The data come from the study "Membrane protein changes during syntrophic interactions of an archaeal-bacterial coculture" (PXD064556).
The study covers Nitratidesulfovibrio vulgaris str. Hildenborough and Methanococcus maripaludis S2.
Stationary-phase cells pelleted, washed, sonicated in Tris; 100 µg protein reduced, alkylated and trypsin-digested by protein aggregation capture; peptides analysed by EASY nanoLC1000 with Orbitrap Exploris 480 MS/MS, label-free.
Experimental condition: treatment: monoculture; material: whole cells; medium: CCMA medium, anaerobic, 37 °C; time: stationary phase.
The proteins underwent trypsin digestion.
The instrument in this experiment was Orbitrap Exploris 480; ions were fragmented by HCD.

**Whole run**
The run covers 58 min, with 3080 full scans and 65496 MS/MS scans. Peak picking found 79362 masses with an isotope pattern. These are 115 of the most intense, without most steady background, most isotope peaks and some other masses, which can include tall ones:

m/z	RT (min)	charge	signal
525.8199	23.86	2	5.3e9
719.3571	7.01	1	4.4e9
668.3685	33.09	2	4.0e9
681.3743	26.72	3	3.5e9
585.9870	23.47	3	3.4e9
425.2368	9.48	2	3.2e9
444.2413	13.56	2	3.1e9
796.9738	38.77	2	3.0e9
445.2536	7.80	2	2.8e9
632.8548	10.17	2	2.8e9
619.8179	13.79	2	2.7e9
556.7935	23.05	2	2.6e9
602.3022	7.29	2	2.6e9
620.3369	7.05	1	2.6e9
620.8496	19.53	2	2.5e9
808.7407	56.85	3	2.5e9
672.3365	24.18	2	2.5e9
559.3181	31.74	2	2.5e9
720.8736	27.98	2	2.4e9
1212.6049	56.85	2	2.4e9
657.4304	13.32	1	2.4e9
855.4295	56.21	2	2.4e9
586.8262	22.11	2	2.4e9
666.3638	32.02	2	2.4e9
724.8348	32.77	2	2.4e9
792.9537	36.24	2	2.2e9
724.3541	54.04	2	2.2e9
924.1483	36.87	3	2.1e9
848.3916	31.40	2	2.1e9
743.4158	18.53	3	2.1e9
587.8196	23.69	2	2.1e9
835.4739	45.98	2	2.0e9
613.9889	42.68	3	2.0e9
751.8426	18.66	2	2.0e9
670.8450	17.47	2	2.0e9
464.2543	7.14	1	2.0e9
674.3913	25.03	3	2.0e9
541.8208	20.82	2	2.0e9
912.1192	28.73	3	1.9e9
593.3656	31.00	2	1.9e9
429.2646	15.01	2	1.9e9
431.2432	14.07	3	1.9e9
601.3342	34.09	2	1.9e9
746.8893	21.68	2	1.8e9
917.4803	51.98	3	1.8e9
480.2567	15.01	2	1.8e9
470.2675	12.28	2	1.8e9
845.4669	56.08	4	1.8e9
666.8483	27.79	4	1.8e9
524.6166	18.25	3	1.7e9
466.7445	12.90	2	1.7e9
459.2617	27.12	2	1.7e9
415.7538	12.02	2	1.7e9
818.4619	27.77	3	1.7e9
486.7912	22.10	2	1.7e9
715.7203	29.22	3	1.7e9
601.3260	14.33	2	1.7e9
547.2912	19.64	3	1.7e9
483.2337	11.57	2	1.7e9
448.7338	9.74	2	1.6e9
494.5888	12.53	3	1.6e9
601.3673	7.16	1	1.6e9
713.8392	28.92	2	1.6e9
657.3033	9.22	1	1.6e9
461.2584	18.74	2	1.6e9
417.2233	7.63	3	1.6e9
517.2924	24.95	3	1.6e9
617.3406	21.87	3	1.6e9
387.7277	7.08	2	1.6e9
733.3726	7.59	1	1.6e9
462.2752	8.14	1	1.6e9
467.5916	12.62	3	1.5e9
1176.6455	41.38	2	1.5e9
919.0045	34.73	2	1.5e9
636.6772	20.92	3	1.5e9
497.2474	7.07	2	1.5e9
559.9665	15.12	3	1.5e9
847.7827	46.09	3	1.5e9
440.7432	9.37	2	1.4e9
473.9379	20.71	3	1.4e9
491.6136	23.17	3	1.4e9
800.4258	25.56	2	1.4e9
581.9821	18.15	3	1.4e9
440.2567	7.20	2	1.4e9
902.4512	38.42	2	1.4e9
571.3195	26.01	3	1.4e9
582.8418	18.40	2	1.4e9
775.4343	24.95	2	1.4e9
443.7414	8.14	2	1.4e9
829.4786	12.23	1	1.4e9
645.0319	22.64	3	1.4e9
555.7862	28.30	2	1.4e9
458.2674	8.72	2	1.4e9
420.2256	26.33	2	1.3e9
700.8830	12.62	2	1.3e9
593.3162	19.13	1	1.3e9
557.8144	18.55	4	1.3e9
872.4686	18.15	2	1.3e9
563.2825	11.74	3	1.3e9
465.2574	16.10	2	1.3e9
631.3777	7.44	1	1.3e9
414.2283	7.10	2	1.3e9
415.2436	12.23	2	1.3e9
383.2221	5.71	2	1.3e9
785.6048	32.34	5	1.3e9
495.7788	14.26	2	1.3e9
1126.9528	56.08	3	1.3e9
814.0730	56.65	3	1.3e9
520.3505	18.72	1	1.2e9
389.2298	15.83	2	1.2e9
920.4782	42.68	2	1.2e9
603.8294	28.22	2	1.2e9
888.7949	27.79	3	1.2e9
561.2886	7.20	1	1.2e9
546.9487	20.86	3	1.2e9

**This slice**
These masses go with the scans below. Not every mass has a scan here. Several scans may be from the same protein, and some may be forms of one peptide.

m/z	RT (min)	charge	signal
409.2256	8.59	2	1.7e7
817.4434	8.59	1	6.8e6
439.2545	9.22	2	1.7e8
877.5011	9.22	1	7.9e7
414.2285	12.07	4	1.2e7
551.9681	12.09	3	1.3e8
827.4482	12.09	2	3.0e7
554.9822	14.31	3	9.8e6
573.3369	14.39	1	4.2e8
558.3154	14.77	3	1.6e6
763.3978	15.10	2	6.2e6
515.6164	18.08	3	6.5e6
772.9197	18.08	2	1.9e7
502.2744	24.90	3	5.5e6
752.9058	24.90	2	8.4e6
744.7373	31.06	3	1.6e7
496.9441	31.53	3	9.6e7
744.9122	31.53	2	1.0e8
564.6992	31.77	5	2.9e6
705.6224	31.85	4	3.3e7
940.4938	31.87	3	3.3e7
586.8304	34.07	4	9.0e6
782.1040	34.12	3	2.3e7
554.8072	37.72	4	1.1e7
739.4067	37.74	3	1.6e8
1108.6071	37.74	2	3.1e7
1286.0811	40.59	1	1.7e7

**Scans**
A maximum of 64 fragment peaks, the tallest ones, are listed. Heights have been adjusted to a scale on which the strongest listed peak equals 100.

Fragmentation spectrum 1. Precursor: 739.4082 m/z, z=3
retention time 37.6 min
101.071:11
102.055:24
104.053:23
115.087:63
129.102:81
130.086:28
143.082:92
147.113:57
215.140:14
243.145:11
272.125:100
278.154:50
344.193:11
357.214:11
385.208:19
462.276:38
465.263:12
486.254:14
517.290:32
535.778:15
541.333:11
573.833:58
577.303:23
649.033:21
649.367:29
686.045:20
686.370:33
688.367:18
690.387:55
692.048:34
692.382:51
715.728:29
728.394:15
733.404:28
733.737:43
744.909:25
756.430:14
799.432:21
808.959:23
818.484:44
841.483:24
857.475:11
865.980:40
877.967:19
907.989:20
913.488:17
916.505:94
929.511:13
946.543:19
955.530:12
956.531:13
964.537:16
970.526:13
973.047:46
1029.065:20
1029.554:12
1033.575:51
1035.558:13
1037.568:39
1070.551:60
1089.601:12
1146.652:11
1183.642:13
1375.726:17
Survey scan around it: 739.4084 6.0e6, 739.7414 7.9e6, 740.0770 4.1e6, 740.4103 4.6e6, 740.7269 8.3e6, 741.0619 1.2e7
Plausible peptides:
1. AAELTNKINDLSQKLDALMK: very high
From: Flagella accessory protein D (flaD, Q6LWN9)
Fragment ions:
- 101.071: imm(Q)
- 102.055: imm(E)
- 104.053: imm(M)
- 115.087: a2
- 129.102: y1-H2O
- 130.086: y1-NH3
- 143.082: b2
- 147.113: y1
- 215.140: int LT
- 243.145: int NK
- 272.125: b3
- 278.154: y2
- 344.193: int TNK
- 357.214: a4
- 385.208: b4
- 462.276: y4
- 465.263: y8-NH3(2+)
- 486.254: b5
- 517.290: y9(2+)
- 535.778: b10(2+)
- 573.833: y10(2+)
- 577.303: y5
- 649.033: y17(3+)
- 649.367: y17(3+) iso1
- 688.367: y12(2+)
- 690.387: y6
- 692.048: y18(3+)
- 692.382: y18(3+) iso1
- 715.728: y19(3+)
- 728.394: b7
- 733.404: precursor-H2O(3+)
- 733.737: precursor-NH3(3+)
- 744.909: y13(2+)
- 808.959: y14(2+)
- 818.484: y7
- 841.483: b8
- 857.475: y15-NH3(2+)
- 865.980: y15(2+)
- 877.967: b16(2+)
- 907.989: y16-NH3(2+)
- 913.488: b17(2+)
- 916.505: y16(2+)
- 929.511: y8-NH3
- 946.543: y8
- 955.530: b9
- 956.531: b9 iso1
- 964.537: y17-NH3(2+)
- 973.047: y17(2+)
- 1033.575: y9
- 1035.558: b19(2+)
- 1037.568: y18(2+)
- 1070.551: b10
- 1146.652: y10
- 1183.642: b11
- 1375.726: y12

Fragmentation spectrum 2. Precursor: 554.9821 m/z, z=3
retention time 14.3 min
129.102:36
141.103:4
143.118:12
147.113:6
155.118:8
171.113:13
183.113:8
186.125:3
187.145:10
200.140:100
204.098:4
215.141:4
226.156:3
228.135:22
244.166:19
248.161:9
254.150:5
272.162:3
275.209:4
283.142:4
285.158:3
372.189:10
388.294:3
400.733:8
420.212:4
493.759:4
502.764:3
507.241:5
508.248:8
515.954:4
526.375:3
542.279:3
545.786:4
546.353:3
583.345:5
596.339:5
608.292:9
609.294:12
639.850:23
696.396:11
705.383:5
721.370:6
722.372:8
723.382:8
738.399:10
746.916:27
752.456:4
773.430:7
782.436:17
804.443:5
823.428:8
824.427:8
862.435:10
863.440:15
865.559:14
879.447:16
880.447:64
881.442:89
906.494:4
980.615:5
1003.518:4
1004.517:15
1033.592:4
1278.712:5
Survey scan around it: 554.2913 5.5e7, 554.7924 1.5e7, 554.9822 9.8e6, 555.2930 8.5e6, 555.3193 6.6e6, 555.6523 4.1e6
Plausible peptides:
1. VATISSATKVSDDIKK: very high
From: Flagella accessory protein D (flaD, Q6LWN9)
Fragment ions:
- 129.102: y1-H2O
- 143.118: a2
- 147.113: y1
- 171.113: b2
- 244.166: a3
- 254.150: b3-H2O
- 272.162: b3
- 275.209: y2
- 388.294: y3
- 596.339: y11(2+)
- 639.850: y12(2+)
- 696.396: y13(2+)
- 705.383: y6
- 738.399: y14-NH3(2+)
- 746.916: y14(2+)
- 773.430: y15-H2O(2+)
- 782.436: y15(2+)
- 804.443: y7
- 1033.592: y9
Further peaks fit a co-eluting peptide: NIGTLTSGDTK [z=2] - b2 228.135, y2 248.161, b3 285.158, y4 420.212, y5 507.241, y6 608.292, y9 879.447

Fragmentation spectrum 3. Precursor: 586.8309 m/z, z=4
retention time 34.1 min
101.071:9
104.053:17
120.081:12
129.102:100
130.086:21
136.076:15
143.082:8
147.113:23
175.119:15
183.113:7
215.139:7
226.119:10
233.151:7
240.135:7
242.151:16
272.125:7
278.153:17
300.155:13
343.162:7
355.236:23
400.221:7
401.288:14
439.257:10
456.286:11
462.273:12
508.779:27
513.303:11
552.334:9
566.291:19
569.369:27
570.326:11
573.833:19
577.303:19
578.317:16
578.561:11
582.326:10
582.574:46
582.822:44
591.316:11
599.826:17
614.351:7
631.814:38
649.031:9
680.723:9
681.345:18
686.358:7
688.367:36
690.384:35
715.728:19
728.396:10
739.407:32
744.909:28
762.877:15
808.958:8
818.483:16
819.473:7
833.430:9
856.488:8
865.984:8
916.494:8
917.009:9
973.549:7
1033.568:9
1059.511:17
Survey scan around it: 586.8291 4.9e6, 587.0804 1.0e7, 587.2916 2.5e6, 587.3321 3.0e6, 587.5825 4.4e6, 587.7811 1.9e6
Compared with scan 1, the neutral mass is about 128.09 Da heavier. Recurring here: that scan's y10(2+), y12(2+), y13(2+), y14(2+), y15(2+), y16(2+), y17(3+) and y19(3+). Shifted by that mass, divided by the ion's charge: that scan's b3 to 400.221 (b4 here), b4 to 513.303 (b5 here), b5 to 614.351 (b6 here), b7 to 856.488 (b8 here), b10(2+) to 599.826 (b11(2+) here).
Plausible peptides:
1. KAAELTNKINDLSQKLDALMK: very high
From: Flagella accessory protein D (flaD, Q6LWN9)
Fragment ions:
- 101.071: imm(Q)
- 104.053: imm(M)
- 129.102: y1-H2O
- 130.086: y1-NH3
- 143.082: int AA
- 147.113: y1
- 183.113: b2-NH3
- 215.139: int LT
- 272.125: int AAE
- 278.153: y2
- 300.155: int LDA
- 343.162: int IND
- 400.221: b4
- 462.273: y4
- 508.779: y9-NH3(2+)
- 513.303: b5
- 573.833: y10(2+)
- 577.303: y5
- 582.326: precursor-H2O(4+)
- 582.574: precursor-NH3(4+)
- 582.822: precursor-NH3(4+) iso1
- 591.316: b11-NH3(2+)
- 599.826: b11(2+)
- 614.351: b6
- 649.031: y17(3+)
- 688.367: y12(2+)
- 690.384: y6
- 715.728: y19(3+)
- 728.396: b7
- 739.407: y20(3+)
- 744.909: y13(2+)
- 808.958: y14(2+)
- 818.483: y7
- 856.488: b8
- 865.984: y15(2+)
- 916.494: y16(2+)
- 1033.568: y9

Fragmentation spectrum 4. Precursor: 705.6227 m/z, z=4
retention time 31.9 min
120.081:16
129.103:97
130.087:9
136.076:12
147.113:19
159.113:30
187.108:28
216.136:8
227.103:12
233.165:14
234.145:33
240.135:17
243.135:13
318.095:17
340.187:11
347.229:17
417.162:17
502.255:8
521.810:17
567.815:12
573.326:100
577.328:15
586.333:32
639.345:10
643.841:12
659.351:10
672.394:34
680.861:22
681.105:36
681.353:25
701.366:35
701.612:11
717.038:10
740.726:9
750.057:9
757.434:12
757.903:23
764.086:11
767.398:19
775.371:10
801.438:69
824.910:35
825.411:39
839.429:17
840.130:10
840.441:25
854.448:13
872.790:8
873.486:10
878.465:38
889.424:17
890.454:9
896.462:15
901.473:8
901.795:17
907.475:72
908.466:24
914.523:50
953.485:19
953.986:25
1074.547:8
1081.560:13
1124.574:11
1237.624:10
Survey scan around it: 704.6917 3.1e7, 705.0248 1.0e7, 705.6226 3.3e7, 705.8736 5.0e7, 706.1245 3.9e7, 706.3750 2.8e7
Plausible peptides:
1. VSDDIKKELNYLDDEKIEVPEISK: very high
From: Flagella accessory protein D (flaD, Q6LWN9)
Fragment ions:
- 129.103: y1-H2O
- 130.087: y1-NH3
- 136.076: imm(Y)
- 147.113: y1
- 159.113: a2
- 187.108: b2
- 216.136: y2-H2O
- 227.103: int PE
- 234.145: y2
- 243.135: int EL
- 318.095: int SDD
- 340.187: int PEI
- 347.229: y3
- 417.162: b4
- 521.810: y9(2+)
- 573.326: y5
- 577.328: y10-H2O(2+)
- 586.333: y10(2+)
- 643.841: y11(2+)
- 672.394: y6
- 701.366: y12(2+)
- 757.903: y13(2+)
- 764.086: y19(3+)
- 767.398: b13(2+)
- 801.438: y7
- 824.910: b14(2+)
- 825.411: b14(2+) iso1
- 839.429: y14(2+)
- 840.130: y21(3+)
- 878.465: y22(3+)
- 889.424: b15(2+)
- 896.462: y15(2+)
- 907.475: y23(3+)
- 914.523: y8
- 953.485: b16(2+)
- 953.986: b16(2+) iso1
- 1074.547: b18(2+)
- 1081.560: y18(2+)
- 1124.574: b10-H2O

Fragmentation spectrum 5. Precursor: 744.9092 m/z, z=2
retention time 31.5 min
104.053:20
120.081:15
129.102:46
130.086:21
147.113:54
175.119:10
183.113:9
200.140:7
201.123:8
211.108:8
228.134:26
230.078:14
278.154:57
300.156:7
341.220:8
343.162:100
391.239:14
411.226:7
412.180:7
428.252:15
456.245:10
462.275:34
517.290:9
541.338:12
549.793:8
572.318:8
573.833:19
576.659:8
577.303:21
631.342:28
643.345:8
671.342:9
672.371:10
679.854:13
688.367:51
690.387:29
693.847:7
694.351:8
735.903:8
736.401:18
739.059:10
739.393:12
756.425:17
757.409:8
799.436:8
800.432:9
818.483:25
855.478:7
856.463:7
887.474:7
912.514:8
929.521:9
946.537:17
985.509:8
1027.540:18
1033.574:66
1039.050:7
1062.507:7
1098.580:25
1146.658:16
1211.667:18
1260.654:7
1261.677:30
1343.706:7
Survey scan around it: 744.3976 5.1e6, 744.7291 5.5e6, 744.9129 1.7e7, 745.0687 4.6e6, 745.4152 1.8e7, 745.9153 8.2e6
Compared with scan 1, the neutral mass is about 727.40 Da lighter. Recurring here: scan 1's y6, y7, y8, y9, y9(2+), y10, y10(2+) and y12(2+). Moved by the same mass, divided by the ion's charge: scan 1's b9 to 228.134 (b2 here), b11 to 456.245 (b4 here), b17(2+) to 549.793 (b10(2+) here).
Plausible peptides:
1. INDLSQKLDALMK: very high
From: Flagella accessory protein D (flaD, Q6LWN9)
Fragment ions:
- 104.053: imm(M)
- 129.102: y1-H2O
- 130.086: y1-NH3
- 147.113: y1
- 183.113: int LS-H2O
- 200.140: a2
- 201.123: int LS
- 211.108: b2-NH3
- 228.134: b2
- 230.078: int ND
- 278.154: y2
- 300.156: int LDA
- 343.162: b3
- 391.239: y3
- 428.252: a4
- 456.245: b4
- 462.275: y4
- 517.290: y9(2+)
- 549.793: b10(2+)
- 573.833: y10(2+)
- 577.303: y5
- 631.342: y11(2+)
- 643.345: a6
- 671.342: b6
- 672.371: y6-H2O
- 679.854: y12-NH3(2+)
- 688.367: y12(2+)
- 690.387: y6
- 735.903: precursor-H2O(2+)
- 736.401: precursor-NH3(2+)
- 799.436: b7
- 818.483: y7
- 912.514: b8
- 929.521: y8-NH3
- 946.537: y8
- 1027.540: b9
- 1033.574: y9
- 1098.580: b10
- 1146.658: y10
- 1211.667: b11
- 1261.677: y11

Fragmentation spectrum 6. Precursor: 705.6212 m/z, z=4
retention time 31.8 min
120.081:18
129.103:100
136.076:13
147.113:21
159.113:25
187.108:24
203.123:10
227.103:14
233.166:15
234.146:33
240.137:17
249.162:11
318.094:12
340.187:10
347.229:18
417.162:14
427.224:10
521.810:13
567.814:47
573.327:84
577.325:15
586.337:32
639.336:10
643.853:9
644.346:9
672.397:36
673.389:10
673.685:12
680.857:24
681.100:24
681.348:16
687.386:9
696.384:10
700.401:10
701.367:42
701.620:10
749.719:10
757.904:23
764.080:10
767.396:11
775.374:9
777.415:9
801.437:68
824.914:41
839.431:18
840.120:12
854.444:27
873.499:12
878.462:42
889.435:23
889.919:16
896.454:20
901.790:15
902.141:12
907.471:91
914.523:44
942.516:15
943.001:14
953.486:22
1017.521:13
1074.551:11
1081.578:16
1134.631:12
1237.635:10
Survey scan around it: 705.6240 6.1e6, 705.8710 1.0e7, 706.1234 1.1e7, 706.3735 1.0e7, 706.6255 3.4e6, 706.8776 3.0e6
The same precursor as scan 4 and at about the same time. Recurring here: scan 4's y13(2+), y14(2+), y15(2+), y18(2+), y19(3+), y21(3+), y22(3+) and y23(3+).
Plausible peptides:
1. VSDDIKKELNYLDDEKIEVPEISK: very high
From: Flagella accessory protein D (flaD, Q6LWN9)
Fragment ions:
- 129.103: y1-H2O
- 136.076: imm(Y)
- 147.113: y1
- 159.113: a2
- 187.108: b2
- 227.103: int PE
- 234.146: y2
- 318.094: int SDD
- 340.187: int PEI
- 347.229: y3
- 417.162: b4
- 521.810: y9(2+)
- 573.327: y5
- 577.325: y10-H2O(2+)
- 586.337: y10(2+)
- 643.853: y11(2+)
- 672.397: y6
- 673.685: b17(3+)
- 680.857: y23(4+)
- 701.367: y12(2+)
- 749.719: b19(3+)
- 757.904: y13(2+)
- 764.080: y19(3+)
- 767.396: b13(2+)
- 801.437: y7
- 824.914: b14(2+)
- 839.431: y14(2+)
- 840.120: y21(3+)
- 878.462: y22(3+)
- 889.435: b15(2+)
- 896.454: y15(2+)
- 907.471: y23(3+)
- 914.523: y8
- 953.486: b16(2+)
- 1017.521: y17(2+)
- 1074.551: b18(2+)
- 1081.578: y18(2+)

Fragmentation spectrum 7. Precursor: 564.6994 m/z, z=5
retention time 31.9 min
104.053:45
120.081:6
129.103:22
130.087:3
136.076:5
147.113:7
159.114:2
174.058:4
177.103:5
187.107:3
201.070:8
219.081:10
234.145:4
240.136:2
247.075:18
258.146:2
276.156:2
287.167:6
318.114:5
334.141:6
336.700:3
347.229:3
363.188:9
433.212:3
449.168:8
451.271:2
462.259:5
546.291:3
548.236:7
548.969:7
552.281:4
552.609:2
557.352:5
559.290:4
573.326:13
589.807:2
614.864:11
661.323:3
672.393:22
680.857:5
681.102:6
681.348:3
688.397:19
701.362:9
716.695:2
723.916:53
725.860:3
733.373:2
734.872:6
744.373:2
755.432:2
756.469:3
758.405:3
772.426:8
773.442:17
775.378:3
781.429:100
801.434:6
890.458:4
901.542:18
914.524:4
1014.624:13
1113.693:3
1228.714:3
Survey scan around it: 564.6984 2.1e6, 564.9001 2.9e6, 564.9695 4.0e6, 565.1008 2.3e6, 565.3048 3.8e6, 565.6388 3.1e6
The same neutral mass as scan 4, in a different charge state and at about the same time. Shared peaks include that scan's y1, y2, y3, y5, y6, y7, y8 and y12(2+).
Plausible peptides:
1. VSDDIKKELNYLDDEKIEVPEISK: high
From: Flagella accessory protein D (flaD, Q6LWN9)
Fragment ions:
- 129.103: y1-H2O
- 130.087: y1-NH3
- 136.076: imm(Y)
- 147.113: y1
- 159.114: a2
- 187.107: b2
- 234.145: y2
- 287.167: y5(2+)
- 336.700: y6(2+)
- 347.229: y3
- 573.326: y5
- 672.393: y6
- 701.362: y12(2+)
- 716.695: b18(3+)
- 801.434: y7
- 914.524: y8
Further peaks fit a co-eluting peptide: MDAFDVIKTPIVSEK [z=3] - b2 247.075, y2 276.156, b3 318.114, y3 363.188, y4 462.259, y7 773.442, y8 901.542, y9 1014.624, y10 1113.693, y11 1228.714

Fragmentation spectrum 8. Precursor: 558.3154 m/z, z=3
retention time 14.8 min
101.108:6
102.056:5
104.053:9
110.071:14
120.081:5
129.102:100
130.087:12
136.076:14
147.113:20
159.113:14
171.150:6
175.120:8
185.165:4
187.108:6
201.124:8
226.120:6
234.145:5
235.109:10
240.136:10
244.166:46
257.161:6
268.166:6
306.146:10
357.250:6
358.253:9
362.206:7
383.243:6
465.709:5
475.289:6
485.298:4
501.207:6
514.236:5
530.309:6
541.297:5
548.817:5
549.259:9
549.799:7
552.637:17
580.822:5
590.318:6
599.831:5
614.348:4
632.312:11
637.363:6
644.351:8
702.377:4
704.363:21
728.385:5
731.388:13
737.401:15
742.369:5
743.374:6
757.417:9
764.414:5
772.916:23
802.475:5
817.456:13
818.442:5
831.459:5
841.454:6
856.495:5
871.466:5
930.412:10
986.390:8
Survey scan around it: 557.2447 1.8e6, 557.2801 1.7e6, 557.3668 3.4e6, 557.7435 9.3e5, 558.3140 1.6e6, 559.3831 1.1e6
Relative to scan 3, the neutral mass is about 671.37 Da lighter. The peaks in common include scan 3's b6, b7, b8, b11(2+) and y1. Moved by the same mass, divided by the ion's charge: scan 3's y9 to 362.206 (y3 here), y16(2+) to 580.822 (y10(2+) here).
Plausible peptides:
1. KAAELTNKINDLSQK: very high
From: Flagella accessory protein D (flaD, Q6LWN9)
Fragment ions:
- 101.108: a1
- 102.056: imm(E)
- 129.102: y1-H2O
- 130.087: y1-NH3
- 147.113: y1
- 257.161: b5(2+)
- 362.206: y3
- 475.289: y4
- 485.298: b9(2+)
- 552.637: precursor-NH3(3+)
- 580.822: y10(2+)
- 590.318: y5
- 599.831: b11(2+)
- 614.348: b6
- 637.363: y11(2+)
- 704.363: y6
- 728.385: b7
- 737.401: y13(2+)
- 764.414: y14-NH3(2+)
- 772.916: y14(2+)
- 817.456: y7
- 856.495: b8

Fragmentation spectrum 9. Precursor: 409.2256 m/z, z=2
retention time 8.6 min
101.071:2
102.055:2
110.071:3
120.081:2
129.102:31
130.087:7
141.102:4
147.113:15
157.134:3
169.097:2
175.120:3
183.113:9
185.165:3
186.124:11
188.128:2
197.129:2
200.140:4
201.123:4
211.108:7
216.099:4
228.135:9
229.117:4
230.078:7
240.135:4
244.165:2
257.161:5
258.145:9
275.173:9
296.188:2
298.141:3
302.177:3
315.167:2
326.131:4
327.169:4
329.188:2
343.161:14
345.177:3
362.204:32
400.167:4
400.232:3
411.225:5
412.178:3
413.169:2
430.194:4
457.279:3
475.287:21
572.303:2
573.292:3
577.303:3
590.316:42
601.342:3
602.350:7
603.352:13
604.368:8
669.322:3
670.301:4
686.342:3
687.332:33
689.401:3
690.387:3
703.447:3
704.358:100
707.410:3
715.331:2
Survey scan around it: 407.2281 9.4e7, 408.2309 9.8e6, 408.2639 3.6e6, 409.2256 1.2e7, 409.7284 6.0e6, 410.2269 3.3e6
Compared with scan 5, the neutral mass is about 671.37 Da lighter. The peaks in common include scan 5's b2, b3 and y1. Shifted by that mass: scan 5's y8 to 275.173 (y2 here), y9 to 362.204 (y3 here), y10 to 475.287 (y4 here), y11 to 590.316 (y5 here).
Plausible peptides:
1. INDLSQK: very high
From: Flagella accessory protein D (flaD, Q6LWN9)
Fragment ions:
- 101.071: imm(Q)
- 129.102: y1-H2O
- 130.087: y1-NH3
- 147.113: y1
- 183.113: int LS-H2O
- 200.140: a2
- 201.123: int LS
- 211.108: b2-NH3
- 216.099: int SQ
- 228.135: b2
- 229.117: int DL
- 230.078: int ND
- 257.161: y2-H2O
- 258.145: y2-NH3
- 275.173: y2
- 315.167: a3
- 326.131: b3-NH3
- 343.161: b3
- 345.177: y3-NH3
- 362.204: y3
- 430.194: int NDLS
- 457.279: y4-H2O
- 475.287: y4
- 572.303: y5-H2O
- 573.292: y5-NH3
- 590.316: y5
- 686.342: y6-H2O
- 687.332: y6-NH3
- 704.358: y6

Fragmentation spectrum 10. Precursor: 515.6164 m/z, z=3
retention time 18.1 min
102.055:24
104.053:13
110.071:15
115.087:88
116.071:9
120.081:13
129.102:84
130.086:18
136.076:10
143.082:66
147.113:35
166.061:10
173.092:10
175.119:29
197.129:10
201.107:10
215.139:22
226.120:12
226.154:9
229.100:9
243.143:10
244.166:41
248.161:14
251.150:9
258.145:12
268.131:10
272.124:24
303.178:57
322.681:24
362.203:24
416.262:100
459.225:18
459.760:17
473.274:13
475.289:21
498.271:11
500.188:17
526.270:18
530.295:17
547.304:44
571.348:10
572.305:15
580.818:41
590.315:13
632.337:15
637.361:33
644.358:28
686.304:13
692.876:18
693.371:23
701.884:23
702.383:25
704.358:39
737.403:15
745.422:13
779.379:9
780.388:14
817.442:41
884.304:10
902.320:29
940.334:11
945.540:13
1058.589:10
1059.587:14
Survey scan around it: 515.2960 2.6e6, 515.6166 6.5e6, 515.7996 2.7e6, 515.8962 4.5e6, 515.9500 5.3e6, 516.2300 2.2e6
Against scan 8, this peptide measures about 128.10 Da lighter. Shared peaks include scan 8's y3, y4, y5, y6, y7, y10(2+), y11(2+) and y13(2+).
Plausible peptides:
1. AAELTNKINDLSQK: very high
From: Flagella accessory protein D (flaD, Q6LWN9)
Fragment ions:
- 102.055: imm(E)
- 115.087: a2
- 129.102: y1-H2O
- 130.086: y1-NH3
- 143.082: b2
- 147.113: y1
- 173.092: y3-NH3(2+)
- 197.129: int LT-H2O
- 215.139: int LT
- 258.145: y2-NH3
- 272.124: b3
- 362.203: y3
- 473.274: y8(2+)
- 475.289: y4
- 530.295: y9(2+)
- 572.305: y5-H2O
- 580.818: y10(2+)
- 590.315: y5
- 637.361: y11(2+)
- 692.876: y12-H2O(2+)
- 693.371: y12-NH3(2+)
- 701.884: y12(2+)
- 702.383: y12(2+) iso1
- 704.358: y6
- 737.403: y13(2+)
- 817.442: y7
- 945.540: y8
- 1059.587: y9

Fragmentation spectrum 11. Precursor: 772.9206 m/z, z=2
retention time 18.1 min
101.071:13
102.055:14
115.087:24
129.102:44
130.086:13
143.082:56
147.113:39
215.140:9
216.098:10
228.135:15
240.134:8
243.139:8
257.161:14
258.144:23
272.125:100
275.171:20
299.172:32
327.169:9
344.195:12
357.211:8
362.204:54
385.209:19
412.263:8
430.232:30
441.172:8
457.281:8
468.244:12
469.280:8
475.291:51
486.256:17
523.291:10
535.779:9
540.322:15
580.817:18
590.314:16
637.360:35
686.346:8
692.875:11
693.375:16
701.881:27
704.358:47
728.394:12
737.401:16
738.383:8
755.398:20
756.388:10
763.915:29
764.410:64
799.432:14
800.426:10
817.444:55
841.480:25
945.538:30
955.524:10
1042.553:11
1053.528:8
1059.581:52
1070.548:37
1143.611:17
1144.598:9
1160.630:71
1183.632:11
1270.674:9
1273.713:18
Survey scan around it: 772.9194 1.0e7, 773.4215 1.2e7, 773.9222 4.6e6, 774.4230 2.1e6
The same neutral mass as scan 10, at another charge and at about the same time. The peaks in common include that scan's y6, y7, y8, y9, y10(2+), y11(2+), y12(2+) and y13(2+).
Plausible peptides:
1. AAELTNKINDLSQK: very high
From: Flagella accessory protein D (flaD, Q6LWN9)
Fragment ions:
- 101.071: imm(Q)
- 102.055: imm(E)
- 115.087: a2
- 129.102: y1-H2O
- 130.086: y1-NH3
- 143.082: b2
- 147.113: y1
- 215.140: int LT
- 216.098: int TN
- 228.135: int IN
- 257.161: y2-H2O
- 258.144: y2-NH3
- 272.125: b3
- 275.171: y2
- 344.195: y3-H2O
- 362.204: y3
- 385.209: b4
- 457.281: y4-H2O
- 468.244: b5-H2O
- 475.291: y4
- 486.256: b5
- 535.779: b10(2+)
- 580.817: y10(2+)
- 590.314: y5
- 637.360: y11(2+)
- 686.346: y6-H2O
- 692.875: y12-H2O(2+)
- 693.375: y12-NH3(2+)
- 701.881: y12(2+)
- 704.358: y6
- 728.394: b7
- 737.401: y13(2+)
- 763.915: precursor-H2O(2+)
- 764.410: precursor-NH3(2+)
- 799.432: y7-H2O
- 817.444: y7
- 841.480: b8
- 945.538: y8
- 955.524: b9
- 1042.553: y9-NH3
- 1053.528: b10-NH3
- 1059.581: y9
- 1070.548: b10
- 1143.611: y10-NH3
- 1160.630: y10
- 1183.632: b11
- 1270.674: b12
- 1273.713: y11

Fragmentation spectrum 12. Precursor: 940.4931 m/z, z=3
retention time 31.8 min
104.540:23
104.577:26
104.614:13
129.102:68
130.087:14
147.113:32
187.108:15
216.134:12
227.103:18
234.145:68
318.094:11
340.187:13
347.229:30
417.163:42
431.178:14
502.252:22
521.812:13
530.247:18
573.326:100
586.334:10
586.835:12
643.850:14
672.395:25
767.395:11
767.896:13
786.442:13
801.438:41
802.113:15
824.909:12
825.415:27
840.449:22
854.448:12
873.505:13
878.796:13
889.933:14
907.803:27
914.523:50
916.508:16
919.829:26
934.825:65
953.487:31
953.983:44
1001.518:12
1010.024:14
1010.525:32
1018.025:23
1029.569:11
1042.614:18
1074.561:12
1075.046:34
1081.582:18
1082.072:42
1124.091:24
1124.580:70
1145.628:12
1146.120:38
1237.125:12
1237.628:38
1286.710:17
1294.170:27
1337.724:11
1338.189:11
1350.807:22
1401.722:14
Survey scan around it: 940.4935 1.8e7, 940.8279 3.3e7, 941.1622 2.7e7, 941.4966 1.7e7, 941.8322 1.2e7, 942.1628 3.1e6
Same neutral mass as scan 6, in a different charge state and at about the same time. Shared peaks include that scan's y3, y5, y6, y7, y8, y9(2+), y10(2+) and y11(2+).
Plausible peptides:
1. VSDDIKKELNYLDDEKIEVPEISK: very high
From: Flagella accessory protein D (flaD, Q6LWN9)
Fragment ions:
- 129.102: y1-H2O
- 130.087: y1-NH3
- 147.113: y1
- 187.108: b2
- 216.134: y2-H2O
- 227.103: int PE
- 234.145: y2
- 318.094: int SDD
- 340.187: int PEI
- 347.229: y3
- 417.163: b4
- 431.178: int SDDI
- 502.252: a5
- 521.812: y9(2+)
- 530.247: b5
- 573.326: y5
- 586.334: y10(2+)
- 586.835: y10(2+) iso1
- 643.850: y11(2+)
- 672.395: y6
- 767.395: b13(2+)
- 767.896: b13(2+) iso1
- 786.442: b7
- 801.438: y7
- 824.909: b14(2+)
- 914.523: y8
- 934.825: precursor-NH3(3+)
- 953.487: b16(2+)
- 953.983: b16(2+) iso1
- 1010.024: b17(2+)
- 1010.525: b17(2+) iso1
- 1042.614: y9
- 1237.125: b21(2+)
- 1401.722: y12

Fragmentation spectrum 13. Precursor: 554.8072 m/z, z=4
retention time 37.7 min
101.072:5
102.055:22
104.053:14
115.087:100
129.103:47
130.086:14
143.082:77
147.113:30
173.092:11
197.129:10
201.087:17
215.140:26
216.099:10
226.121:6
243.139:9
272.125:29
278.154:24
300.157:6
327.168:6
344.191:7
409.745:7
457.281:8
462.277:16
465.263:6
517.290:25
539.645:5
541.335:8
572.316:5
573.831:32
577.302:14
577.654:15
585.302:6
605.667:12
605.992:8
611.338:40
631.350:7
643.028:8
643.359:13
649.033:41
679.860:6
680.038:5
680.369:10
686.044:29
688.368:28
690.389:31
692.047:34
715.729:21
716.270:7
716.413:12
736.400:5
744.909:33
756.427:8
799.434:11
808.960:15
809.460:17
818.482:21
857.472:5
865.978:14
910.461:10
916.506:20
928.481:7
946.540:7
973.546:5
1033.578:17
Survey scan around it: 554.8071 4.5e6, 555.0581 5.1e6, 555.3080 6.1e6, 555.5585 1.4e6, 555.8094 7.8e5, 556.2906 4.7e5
Same neutral mass as scan 1, at another charge and at about the same time. The peaks in common include that scan's y12(2+), y13(2+), y14(2+), y15(2+), y16(2+), y17(3+), y18(3+) and y19(3+).
Plausible peptides:
1. AAELTNKINDLSQKLDALMK: very high
From: Flagella accessory protein D (flaD, Q6LWN9)
Fragment ions:
- 101.072: imm(Q)
- 102.055: imm(E)
- 104.053: imm(M)
- 115.087: a2
- 129.103: y1-H2O
- 130.086: y1-NH3
- 143.082: b2
- 147.113: y1
- 173.092: int AE-CO
- 197.129: int LT-H2O
- 201.087: int AE
- 215.140: int LT
- 216.099: int TN
- 272.125: b3
- 278.154: y2
- 300.157: int LDA
- 344.191: int TNK
- 409.745: y7(2+)
- 457.281: int LTNK
- 462.277: y4
- 465.263: y8-NH3(2+)
- 517.290: y9(2+)
- 539.645: y14(3+)
- 573.831: y10(2+)
- 577.302: y5
- 577.654: y15(3+)
- 611.338: y16(3+)
- 631.350: y11(2+)
- 649.033: y17(3+)
- 679.860: y12-NH3(2+)
- 688.368: y12(2+)
- 690.389: y6
- 692.047: y18(3+)
- 715.729: y19(3+)
- 736.400: y13-NH3(2+)
- 744.909: y13(2+)
- 808.960: y14(2+)
- 809.460: y14(2+) iso1
- 818.482: y7
- 857.472: y15-NH3(2+)
- 865.978: y15(2+)
- 916.506: y16(2+)
- 946.540: y8
- 1033.578: y9

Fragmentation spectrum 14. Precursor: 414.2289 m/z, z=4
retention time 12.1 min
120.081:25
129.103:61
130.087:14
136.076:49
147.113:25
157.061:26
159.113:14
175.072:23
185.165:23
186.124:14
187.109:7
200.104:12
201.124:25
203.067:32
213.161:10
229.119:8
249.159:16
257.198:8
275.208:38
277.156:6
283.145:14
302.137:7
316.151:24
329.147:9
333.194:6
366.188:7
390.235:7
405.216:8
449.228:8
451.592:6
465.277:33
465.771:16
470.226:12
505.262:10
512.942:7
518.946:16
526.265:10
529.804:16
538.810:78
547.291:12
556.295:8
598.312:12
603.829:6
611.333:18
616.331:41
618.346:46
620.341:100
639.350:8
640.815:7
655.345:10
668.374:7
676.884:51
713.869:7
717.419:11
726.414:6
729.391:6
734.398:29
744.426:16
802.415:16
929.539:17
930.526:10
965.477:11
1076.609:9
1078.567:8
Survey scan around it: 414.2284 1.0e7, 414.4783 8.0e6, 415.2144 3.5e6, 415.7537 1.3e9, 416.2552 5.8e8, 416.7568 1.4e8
Plausible peptides:
1. VSDLYFGKKPEDKK: very high
From: Flagella accessory protein D (flaD, Q6LWN9)
Fragment ions:
- 120.081: imm(F)
- 129.103: y1-H2O
- 130.087: y1-NH3
- 136.076: imm(Y)
- 147.113: y1
- 159.113: a2
- 175.072: int SD-CO
- 186.124: int GK
- 187.109: b2
- 201.124: int DL-CO
- 203.067: int SD
- 229.119: int DL
- 249.159: int LY-CO
- 257.198: y2-H2O
- 275.208: y2
- 277.156: int LY
- 302.137: b3
- 316.151: int SDL
- 333.194: int FGK
- 390.235: y3
- 451.592: y11(3+)
- 465.277: y8(2+)
- 470.226: int KPED
- 518.946: y13(3+)
- 529.804: y9-H2O(2+)
- 538.810: y9(2+)
- 611.333: y10-H2O(2+)
- 616.331: y5
- 620.341: y10(2+)
- 668.374: y11-NH3(2+)
- 676.884: y11(2+)
- 726.414: y6-H2O
- 734.398: y12(2+)
- 744.426: y6
- 929.539: y8
- 1076.609: y9

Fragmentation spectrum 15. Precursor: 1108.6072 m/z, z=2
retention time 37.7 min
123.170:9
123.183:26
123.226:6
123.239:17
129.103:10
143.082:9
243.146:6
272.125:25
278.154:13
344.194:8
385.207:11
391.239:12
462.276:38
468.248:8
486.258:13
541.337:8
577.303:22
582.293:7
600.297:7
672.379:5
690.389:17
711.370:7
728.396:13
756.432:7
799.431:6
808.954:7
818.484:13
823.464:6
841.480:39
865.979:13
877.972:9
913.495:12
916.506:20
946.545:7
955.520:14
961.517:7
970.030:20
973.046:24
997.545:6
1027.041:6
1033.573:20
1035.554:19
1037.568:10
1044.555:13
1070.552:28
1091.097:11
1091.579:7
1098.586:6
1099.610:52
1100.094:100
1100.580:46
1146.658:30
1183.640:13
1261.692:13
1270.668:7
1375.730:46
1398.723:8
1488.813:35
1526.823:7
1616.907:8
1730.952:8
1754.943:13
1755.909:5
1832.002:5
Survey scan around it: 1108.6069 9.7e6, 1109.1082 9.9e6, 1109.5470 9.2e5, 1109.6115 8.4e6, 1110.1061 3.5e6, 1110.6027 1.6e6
Same neutral mass as scan 13, at another charge and at about the same time. The peaks in common include scan 13's y5, y6, y7, y8, y9, y14(2+), y15(2+) and y16(2+).
Plausible peptides:
1. AAELTNKINDLSQKLDALMK: very high
From: Flagella accessory protein D (flaD, Q6LWN9)
Fragment ions:
- 129.103: y1-H2O
- 143.082: b2
- 243.146: int NK
- 272.125: b3
- 278.154: y2
- 344.194: int TNK
- 385.207: b4
- 391.239: y3
- 462.276: y4
- 468.248: b5-H2O
- 486.258: b5
- 577.303: y5
- 582.293: b6-H2O
- 600.297: b6
- 672.379: y6-H2O
- 690.389: y6
- 711.370: b7-NH3
- 728.396: b7
- 808.954: y14(2+)
- 818.484: y7
- 823.464: b8-H2O
- 841.480: b8
- 865.979: y15(2+)
- 877.972: b16(2+)
- 913.495: b17(2+)
- 916.506: y16(2+)
- 946.545: y8
- 955.520: b9
- 961.517: b18-NH3(2+)
- 970.030: b18(2+)
- 973.046: y17(2+)
- 1027.041: b19-NH3(2+)
- 1033.573: y9
- 1035.554: b19(2+)
- 1037.568: y18(2+)
- 1070.552: b10
- 1100.094: precursor-NH3(2+)
- 1146.658: y10
- 1183.640: b11
- 1261.692: y11
- 1270.668: b12
- 1375.730: y12
- 1398.723: b13
- 1488.813: y13
- 1526.823: b14
- 1616.907: y14
- 1730.952: y15
- 1754.943: b16
- 1832.002: y16

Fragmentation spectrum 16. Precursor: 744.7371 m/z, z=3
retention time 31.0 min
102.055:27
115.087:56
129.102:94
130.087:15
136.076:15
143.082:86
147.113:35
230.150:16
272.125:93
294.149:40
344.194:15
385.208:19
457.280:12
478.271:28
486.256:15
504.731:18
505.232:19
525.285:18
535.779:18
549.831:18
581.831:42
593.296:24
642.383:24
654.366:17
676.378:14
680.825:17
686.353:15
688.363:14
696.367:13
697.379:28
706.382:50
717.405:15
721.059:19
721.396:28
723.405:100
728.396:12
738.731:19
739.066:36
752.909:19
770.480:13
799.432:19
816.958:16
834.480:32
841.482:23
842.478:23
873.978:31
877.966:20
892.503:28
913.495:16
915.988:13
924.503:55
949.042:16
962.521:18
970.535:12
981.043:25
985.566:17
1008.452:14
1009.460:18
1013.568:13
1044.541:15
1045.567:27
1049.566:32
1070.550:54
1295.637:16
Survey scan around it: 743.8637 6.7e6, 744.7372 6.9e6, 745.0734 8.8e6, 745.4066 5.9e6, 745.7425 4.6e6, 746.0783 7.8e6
Against scan 1, this peptide measures about 15.99 Da heavier. The peaks in common include scan 1's b5, b7, b8, b10, b10(2+), b16(2+), b17(2+) and y1. Moved by the same mass: scan 1's y2 to 294.149, y4 to 478.271, y5 to 593.296, y6 to 706.382, y7 to 834.480.
Plausible peptides:
1. AAELTNKINDLSQKLDALM[+15.9949]K: very high
From: Flagella accessory protein D (flaD, Q6LWN9)
Fragment ions:
- 102.055: imm(E)
- 115.087: a2
- 129.102: y1-H2O
- 130.087: y1-NH3
- 143.082: b2
- 147.113: y1
- 230.150: y2-CH4SO
- 272.125: b3
- 294.149: y2
- 344.194: int TNK
- 385.208: b4
- 457.280: int LTNK
- 478.271: y4
- 486.256: b5
- 525.285: y9(2+)
- 535.779: b10(2+)
- 549.831: y10-CH4SO(2+)
- 581.831: y10(2+)
- 593.296: y5
- 642.383: y6-CH4SO
- 654.366: y17(3+)
- 696.367: y12(2+)
- 697.379: y18(3+)
- 706.382: y6
- 721.059: y19(3+)
- 721.396: y19(3+) iso1
- 723.405: precursor-CH4SO(3+)
- 728.396: b7
- 738.731: precursor-H2O(3+)
- 739.066: precursor-NH3(3+)
- 752.909: y13(2+)
- 770.480: y7-CH4SO
- 816.958: y14(2+)
- 834.480: y7
- 841.482: b8
- 842.478: b8 iso1
- 873.978: y15(2+)
- 877.966: b16(2+)
- 892.503: y16-CH4SO(2+)
- 913.495: b17(2+)
- 915.988: y16-NH3(2+)
- 924.503: y16(2+)
- 949.042: y17-CH4SO(2+)
- 981.043: y17(2+)
- 985.566: y9-CH4SO
- 1013.568: y18-CH4SO(2+)
- 1045.567: y18(2+)
- 1049.566: y9
- 1070.550: b10

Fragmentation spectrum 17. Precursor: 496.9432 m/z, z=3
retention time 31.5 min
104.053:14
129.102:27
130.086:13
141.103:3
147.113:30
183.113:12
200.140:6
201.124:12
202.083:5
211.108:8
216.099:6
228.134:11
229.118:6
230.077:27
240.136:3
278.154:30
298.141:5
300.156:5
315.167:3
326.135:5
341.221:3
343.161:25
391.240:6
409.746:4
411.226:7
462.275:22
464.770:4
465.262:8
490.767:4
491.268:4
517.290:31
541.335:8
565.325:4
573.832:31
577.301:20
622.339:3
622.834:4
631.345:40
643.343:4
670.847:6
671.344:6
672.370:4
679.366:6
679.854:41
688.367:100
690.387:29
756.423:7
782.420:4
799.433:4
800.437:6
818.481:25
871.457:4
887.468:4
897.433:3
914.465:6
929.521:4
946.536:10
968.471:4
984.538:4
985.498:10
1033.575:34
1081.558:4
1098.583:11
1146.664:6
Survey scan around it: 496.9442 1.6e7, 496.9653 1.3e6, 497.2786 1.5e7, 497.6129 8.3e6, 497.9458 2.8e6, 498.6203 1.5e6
The same neutral mass as scan 5, at another charge and at about the same time. The peaks in common include that scan's y7, y8, y9, y9(2+), y10, y10(2+), y11(2+) and y12(2+).
Plausible peptides:
1. INDLSQKLDALMK: very high
From: Flagella accessory protein D (flaD, Q6LWN9)
Fragment ions:
- 104.053: imm(M)
- 129.102: y1-H2O
- 130.086: y1-NH3
- 147.113: y1
- 183.113: int LS-H2O
- 200.140: a2
- 201.124: int LS
- 202.083: int ND-CO
- 211.108: b2-NH3
- 216.099: int SQ
- 228.134: b2
- 229.118: int DL
- 230.077: int ND
- 278.154: y2
- 300.156: int LDA
- 315.167: a3
- 326.135: b3-NH3
- 343.161: b3
- 391.240: y3
- 409.746: y7(2+)
- 462.275: y4
- 464.770: y8-H2O(2+)
- 465.262: y8-NH3(2+)
- 491.268: precursor-NH3(3+)
- 517.290: y9(2+)
- 565.325: y10-NH3(2+)
- 573.832: y10(2+)
- 577.301: y5
- 622.339: y11-H2O(2+)
- 622.834: y11-NH3(2+)
- 631.345: y11(2+)
- 643.343: a6
- 671.344: b6
- 672.370: y6-H2O
- 679.366: y12-H2O(2+)
- 679.854: y12-NH3(2+)
- 688.367: y12(2+)
- 690.387: y6
- 799.433: b7
- 818.481: y7
- 929.521: y8-NH3
- 946.536: y8
- 1033.575: y9
- 1081.558: b10-NH3
- 1098.583: b10
- 1146.664: y10

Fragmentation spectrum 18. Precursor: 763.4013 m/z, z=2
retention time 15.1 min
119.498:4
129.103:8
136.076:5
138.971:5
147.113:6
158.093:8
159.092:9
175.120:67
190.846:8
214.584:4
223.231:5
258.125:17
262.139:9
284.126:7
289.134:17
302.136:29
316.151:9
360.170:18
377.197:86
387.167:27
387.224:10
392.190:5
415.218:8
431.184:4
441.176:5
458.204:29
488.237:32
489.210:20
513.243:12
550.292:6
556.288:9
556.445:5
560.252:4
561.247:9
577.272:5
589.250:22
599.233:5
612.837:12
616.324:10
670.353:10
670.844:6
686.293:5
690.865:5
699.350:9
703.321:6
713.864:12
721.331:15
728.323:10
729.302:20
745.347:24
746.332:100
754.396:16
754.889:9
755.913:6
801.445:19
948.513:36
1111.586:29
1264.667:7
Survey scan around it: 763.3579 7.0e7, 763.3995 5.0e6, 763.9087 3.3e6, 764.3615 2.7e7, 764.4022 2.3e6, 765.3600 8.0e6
Compared with scan 14, this peptide measures about 128.10 Da lighter. The peaks in common include that scan's b3 and y1. Moved by the same mass: scan 14's y3 to 262.139 (y2 here), y5 to 488.237 (y4 here), y6 to 616.324 (y5 here), y8 to 801.445 (y7 here), y9 to 948.513 (y8 here).
Plausible peptides:
1. VSDLYFGKKPEDK: very high
From: Flagella accessory protein D (flaD, Q6LWN9)
Fragment ions:
- 129.103: y1-H2O
- 136.076: imm(Y)
- 147.113: y1
- 262.139: y2
- 284.126: b3-H2O
- 302.136: b3
- 316.151: int SDL
- 387.224: a4
- 415.218: b4
- 488.237: y4
- 556.288: y9(2+)
- 612.837: y10(2+)
- 616.324: y5
- 670.353: y11(2+)
- 713.864: y12(2+)
- 754.396: precursor-H2O(2+)
- 754.889: precursor-NH3(2+)
- 801.445: y7
- 948.513: y8
- 1111.586: y9
- 1264.667: b11

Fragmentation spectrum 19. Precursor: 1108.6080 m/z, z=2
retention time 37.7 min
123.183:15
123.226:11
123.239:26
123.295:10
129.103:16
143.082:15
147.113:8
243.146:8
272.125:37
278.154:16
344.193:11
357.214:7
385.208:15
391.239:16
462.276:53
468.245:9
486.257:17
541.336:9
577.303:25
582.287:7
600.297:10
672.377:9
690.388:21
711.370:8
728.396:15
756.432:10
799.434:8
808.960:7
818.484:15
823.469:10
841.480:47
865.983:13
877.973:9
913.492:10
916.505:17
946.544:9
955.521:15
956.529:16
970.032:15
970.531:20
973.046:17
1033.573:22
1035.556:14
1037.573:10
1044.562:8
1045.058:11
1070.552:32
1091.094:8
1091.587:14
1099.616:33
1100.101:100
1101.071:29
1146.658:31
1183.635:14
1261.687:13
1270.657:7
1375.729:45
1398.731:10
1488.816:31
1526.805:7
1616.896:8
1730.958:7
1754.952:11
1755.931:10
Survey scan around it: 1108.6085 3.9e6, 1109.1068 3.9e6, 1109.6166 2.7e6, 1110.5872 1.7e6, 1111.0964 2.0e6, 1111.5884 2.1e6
Same neutral mass as scan 1, in a different charge state and at about the same time. The peaks in common include that scan's y9, y10, y12, y14(2+), y15(2+), y16(2+), y17(2+) and y18(2+).
Plausible peptides:
1. AAELTNKINDLSQKLDALMK: very high
From: Flagella accessory protein D (flaD, Q6LWN9)
Fragment ions:
- 129.103: y1-H2O
- 143.082: b2
- 147.113: y1
- 243.146: int NK
- 272.125: b3
- 278.154: y2
- 344.193: int TNK
- 357.214: a4
- 385.208: b4
- 391.239: y3
- 462.276: y4
- 468.245: b5-H2O
- 486.257: b5
- 577.303: y5
- 582.287: b6-H2O
- 600.297: b6
- 672.377: y6-H2O
- 690.388: y6
- 711.370: b7-NH3
- 728.396: b7
- 808.960: y14(2+)
- 818.484: y7
- 823.469: b8-H2O
- 841.480: b8
- 865.983: y15(2+)
- 877.973: b16(2+)
- 913.492: b17(2+)
- 916.505: y16(2+)
- 946.544: y8
- 955.521: b9
- 956.529: b9 iso1
- 970.032: b18(2+)
- 970.531: b18(2+) iso1
- 973.046: y17(2+)
- 1033.573: y9
- 1035.556: b19(2+)
- 1037.573: y18(2+)
- 1070.552: b10
- 1100.101: precursor-NH3(2+)
- 1146.658: y10
- 1183.635: b11
- 1261.687: y11
- 1270.657: b12
- 1375.729: y12
- 1398.731: b13
- 1488.816: y13
- 1616.896: y14
- 1730.958: y15

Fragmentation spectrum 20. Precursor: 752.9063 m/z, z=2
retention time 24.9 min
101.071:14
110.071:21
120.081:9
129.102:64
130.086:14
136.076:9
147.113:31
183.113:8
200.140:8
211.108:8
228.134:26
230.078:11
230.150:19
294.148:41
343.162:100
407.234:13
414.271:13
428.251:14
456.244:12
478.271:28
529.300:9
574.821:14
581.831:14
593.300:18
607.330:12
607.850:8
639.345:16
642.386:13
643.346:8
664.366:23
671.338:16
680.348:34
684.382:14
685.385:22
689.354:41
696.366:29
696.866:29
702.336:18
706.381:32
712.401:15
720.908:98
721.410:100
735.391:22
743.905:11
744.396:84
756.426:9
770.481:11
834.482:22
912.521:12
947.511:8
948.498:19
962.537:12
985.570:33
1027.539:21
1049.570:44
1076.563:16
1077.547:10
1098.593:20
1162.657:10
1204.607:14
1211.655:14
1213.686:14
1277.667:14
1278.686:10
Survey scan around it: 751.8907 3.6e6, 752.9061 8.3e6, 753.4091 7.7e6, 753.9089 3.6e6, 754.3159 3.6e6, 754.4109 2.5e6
Against scan 17, the neutral mass is about 15.99 Da heavier. Shared peaks include that scan's b2, b3, b6, b10 and y1. Shifted by that mass: scan 17's y2 to 294.148, y3 to 407.234, y4 to 478.271, y5 to 593.300, y6 to 706.381.
Plausible peptides:
1. INDLSQKLDALM[+15.9949]K: very high
From: Flagella accessory protein D (flaD, Q6LWN9)
Fragment ions:
- 101.071: imm(Q)
- 129.102: y1-H2O
- 130.086: y1-NH3
- 147.113: y1
- 200.140: a2
- 211.108: b2-NH3
- 228.134: b2
- 230.078: int ND
- 230.150: y2-CH4SO
- 294.148: y2
- 343.162: b3
- 407.234: y3
- 414.271: y4-CH4SO
- 428.251: a4
- 456.244: b4
- 478.271: y4
- 529.300: y5-CH4SO
- 581.831: y10(2+)
- 593.300: y5
- 639.345: y11(2+)
- 642.386: y6-CH4SO
- 643.346: a6
- 664.366: y12-CH4SO(2+)
- 671.338: b6
- 689.354: y6-NH3
- 696.366: y12(2+)
- 696.866: y12(2+) iso1
- 706.381: y6
- 720.908: precursor-CH4SO(2+)
- 721.410: precursor-CH4SO(2+) iso1
- 743.905: precursor-H2O(2+)
- 744.396: precursor-NH3(2+)
- 770.481: y7-CH4SO
- 834.482: y7
- 912.521: b8
- 962.537: y8
- 985.570: y9-CH4SO
- 1027.539: b9
- 1049.570: y9
- 1098.593: b10
- 1162.657: y10
- 1211.655: b11
- 1213.686: y11-CH4SO
- 1277.667: y11

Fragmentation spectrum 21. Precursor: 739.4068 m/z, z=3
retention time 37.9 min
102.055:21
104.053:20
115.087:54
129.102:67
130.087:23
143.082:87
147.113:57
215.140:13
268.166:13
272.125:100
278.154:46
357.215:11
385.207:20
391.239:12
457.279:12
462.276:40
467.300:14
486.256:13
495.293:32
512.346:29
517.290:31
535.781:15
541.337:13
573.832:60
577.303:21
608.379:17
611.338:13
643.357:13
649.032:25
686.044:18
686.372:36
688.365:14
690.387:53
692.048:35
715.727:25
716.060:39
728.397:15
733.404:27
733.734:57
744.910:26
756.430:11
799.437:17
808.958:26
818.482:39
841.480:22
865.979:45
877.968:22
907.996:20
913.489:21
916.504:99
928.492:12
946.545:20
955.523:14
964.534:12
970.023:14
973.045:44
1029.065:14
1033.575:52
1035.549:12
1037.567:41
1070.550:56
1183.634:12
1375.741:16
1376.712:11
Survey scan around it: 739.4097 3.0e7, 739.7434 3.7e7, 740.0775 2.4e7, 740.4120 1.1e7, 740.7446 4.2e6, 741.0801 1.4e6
Same neutral mass as scan 13, at another charge and at about the same time. Recurring here: that scan's y12(2+), y13(2+), y14(2+), y15(2+), y16(2+), y17(3+), y18(3+) and y19(3+).
Plausible peptides:
1. AAELTNKINDLSQKLDALMK: very high
From: Flagella accessory protein D (flaD, Q6LWN9)
Fragment ions:
- 102.055: imm(E)
- 104.053: imm(M)
- 115.087: a2
- 129.102: y1-H2O
- 130.087: y1-NH3
- 143.082: b2
- 147.113: y1
- 215.140: int LT
- 272.125: b3
- 278.154: y2
- 357.215: a4
- 385.207: b4
- 391.239: y3
- 457.279: int LTNK
- 462.276: y4
- 486.256: b5
- 517.290: y9(2+)
- 535.781: b10(2+)
- 573.832: y10(2+)
- 577.303: y5
- 649.032: y17(3+)
- 688.365: y12(2+)
- 690.387: y6
- 692.048: y18(3+)
- 715.727: y19(3+)
- 716.060: y19(3+) iso1
- 728.397: b7
- 733.404: precursor-H2O(3+)
- 733.734: precursor-NH3(3+)
- 744.910: y13(2+)
- 808.958: y14(2+)
- 818.482: y7
- 841.480: b8
- 865.979: y15(2+)
- 877.968: b16(2+)
- 907.996: y16-NH3(2+)
- 913.489: b17(2+)
- 916.504: y16(2+)
- 946.545: y8
- 955.523: b9
- 964.534: y17-NH3(2+)
- 970.023: b18(2+)
- 973.045: y17(2+)
- 1033.575: y9
- 1035.549: b19(2+)
- 1037.567: y18(2+)
- 1070.550: b10
- 1183.634: b11

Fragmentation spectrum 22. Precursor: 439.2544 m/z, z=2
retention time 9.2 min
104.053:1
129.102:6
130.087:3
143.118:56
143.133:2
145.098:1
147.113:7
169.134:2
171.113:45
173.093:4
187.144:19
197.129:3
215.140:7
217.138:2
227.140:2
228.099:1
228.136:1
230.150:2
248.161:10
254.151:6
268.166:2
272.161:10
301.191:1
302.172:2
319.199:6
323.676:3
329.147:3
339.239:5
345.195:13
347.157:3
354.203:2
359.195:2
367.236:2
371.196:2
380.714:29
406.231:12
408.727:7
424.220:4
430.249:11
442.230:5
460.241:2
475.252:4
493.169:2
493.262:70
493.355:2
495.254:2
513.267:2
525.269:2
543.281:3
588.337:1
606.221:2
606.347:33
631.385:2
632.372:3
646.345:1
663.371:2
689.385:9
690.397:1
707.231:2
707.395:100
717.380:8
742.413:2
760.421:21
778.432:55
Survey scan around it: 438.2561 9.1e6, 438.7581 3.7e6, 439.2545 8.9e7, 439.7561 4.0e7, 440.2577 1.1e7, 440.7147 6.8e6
Compared with scan 2, the neutral mass is about 785.43 Da lighter. Shared peaks include scan 2's b2, b3 and y1. Moved by the same mass, divided by the ion's charge: that scan's y9 to 248.161 (y2 here), y14(2+) to 354.203 (y7(2+) here).
Plausible peptides:
1. VATISSATK: very high
From: Flagella accessory protein D (flaD, Q6LWN9)
Fragment ions:
- 129.102: y1-H2O
- 130.087: y1-NH3
- 143.118: a2
- 145.098: int AT-CO
- 147.113: y1
- 171.113: b2
- 173.093: int AT
- 187.144: int TI-CO
- 197.129: int TI-H2O
- 215.140: int TI
- 230.150: y2-H2O
- 248.161: y2
- 254.151: b3-H2O
- 272.161: b3
- 301.191: y3-H2O
- 302.172: y3-NH3
- 319.199: y3
- 345.195: y7-H2O(2+)
- 347.157: int SSAT
- 354.203: y7(2+)
- 359.195: int ISSA
- 367.236: b4-H2O
- 380.714: y8-H2O(2+)
- 406.231: y4
- 430.249: precursor-H2O(2+)
- 475.252: y5-H2O
- 493.262: y5
- 588.337: y6-H2O
- 606.347: y6
- 689.385: y7-H2O
- 707.395: y7
- 760.421: y8-H2O
- 778.432: y8

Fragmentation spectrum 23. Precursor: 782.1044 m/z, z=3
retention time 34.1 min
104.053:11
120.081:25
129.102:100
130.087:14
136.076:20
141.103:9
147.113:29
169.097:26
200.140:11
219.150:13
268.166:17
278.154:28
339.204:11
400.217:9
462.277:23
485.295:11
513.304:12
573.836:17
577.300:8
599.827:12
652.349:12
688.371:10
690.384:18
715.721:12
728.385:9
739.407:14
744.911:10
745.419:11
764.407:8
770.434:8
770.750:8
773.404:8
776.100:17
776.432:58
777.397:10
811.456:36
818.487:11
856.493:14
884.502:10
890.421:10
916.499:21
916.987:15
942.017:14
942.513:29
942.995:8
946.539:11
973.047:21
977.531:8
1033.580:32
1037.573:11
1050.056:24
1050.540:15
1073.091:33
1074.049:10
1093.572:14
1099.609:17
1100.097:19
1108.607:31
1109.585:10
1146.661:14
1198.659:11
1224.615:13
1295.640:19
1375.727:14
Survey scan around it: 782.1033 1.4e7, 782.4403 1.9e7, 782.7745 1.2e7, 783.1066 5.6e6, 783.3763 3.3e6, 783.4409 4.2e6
Same neutral mass as scan 3, at another charge and at about the same time. The peaks in common include scan 3's y6, y7, y9, y10(2+), y12(2+), y13(2+), y16(2+) and y20(3+).
Plausible peptides:
1. KAAELTNKINDLSQKLDALMK: very high
From: Flagella accessory protein D (flaD, Q6LWN9)
Fragment ions:
- 104.053: imm(M)
- 129.102: y1-H2O
- 130.087: y1-NH3
- 147.113: y1
- 200.140: b2
- 278.154: y2
- 400.217: b4
- 462.277: y4
- 485.295: b9(2+)
- 513.304: b5
- 573.836: y10(2+)
- 577.300: y5
- 599.827: b11(2+)
- 688.371: y12(2+)
- 690.384: y6
- 728.385: b7
- 739.407: y20(3+)
- 744.911: y13(2+)
- 745.419: y13(2+) iso1
- 776.100: precursor-H2O(3+)
- 776.432: precursor-NH3(3+)
- 818.487: y7
- 856.493: b8
- 884.502: b16(2+)
- 916.499: y16(2+)
- 942.017: b17(2+)
- 942.513: b17(2+) iso1
- 946.539: y8
- 973.047: y17(2+)
- 977.531: b18(2+)
- 1033.580: y9
- 1037.573: y18(2+)
- 1073.091: y19(2+)
- 1099.609: b20(2+)
- 1100.097: y20-NH3(2+)
- 1108.607: y20(2+)
- 1146.661: y10
- 1198.659: b11
- 1375.727: y12

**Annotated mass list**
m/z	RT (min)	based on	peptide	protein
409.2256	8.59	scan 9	INDLSQK	flaD
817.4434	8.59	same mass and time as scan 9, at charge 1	INDLSQK	flaD
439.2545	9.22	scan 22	VATISSATK	flaD
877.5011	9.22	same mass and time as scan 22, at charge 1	VATISSATK	flaD
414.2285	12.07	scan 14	VSDLYFGKKPEDKK	flaD
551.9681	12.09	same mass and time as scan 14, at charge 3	VSDLYFGKKPEDKK	flaD
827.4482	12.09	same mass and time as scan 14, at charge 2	VSDLYFGKKPEDKK	flaD
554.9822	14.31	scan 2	VATISSATKVSDDIKK	flaD
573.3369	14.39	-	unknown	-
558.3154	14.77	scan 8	KAAELTNKINDLSQK	flaD
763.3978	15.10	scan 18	VSDLYFGKKPEDK	flaD
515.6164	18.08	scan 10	AAELTNKINDLSQK	flaD
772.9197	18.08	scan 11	AAELTNKINDLSQK	flaD
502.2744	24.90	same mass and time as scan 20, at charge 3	INDLSQKLDALM[+15.9949]K	flaD
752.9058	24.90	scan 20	INDLSQKLDALM[+15.9949]K	flaD
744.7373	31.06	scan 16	AAELTNKINDLSQKLDALM[+15.9949]K	flaD
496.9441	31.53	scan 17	INDLSQKLDALMK	flaD
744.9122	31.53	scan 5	INDLSQKLDALMK	flaD
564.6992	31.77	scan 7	VSDDIKKELNYLDDEKIEVPEISK	flaD
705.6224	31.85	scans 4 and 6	VSDDIKKELNYLDDEKIEVPEISK	flaD
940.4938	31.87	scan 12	VSDDIKKELNYLDDEKIEVPEISK	flaD
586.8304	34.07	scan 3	KAAELTNKINDLSQKLDALMK	flaD
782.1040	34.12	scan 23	KAAELTNKINDLSQKLDALMK	flaD
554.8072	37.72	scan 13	AAELTNKINDLSQKLDALMK	flaD
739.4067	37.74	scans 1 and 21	AAELTNKINDLSQKLDALMK	flaD
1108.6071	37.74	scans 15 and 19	AAELTNKINDLSQKLDALMK	flaD
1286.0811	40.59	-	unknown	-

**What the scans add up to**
- Scans 1, 2, 3, 4, 5, 6, 7, 8, 9, 10, 11, 12, 13, 14, 15, 16, 17, 18, 19, 20, 21, 22 and 23: 11 peptides of Flagella accessory protein D (flaD, Q6LWN9). These scans cover residues 62-128 of its 322 residues.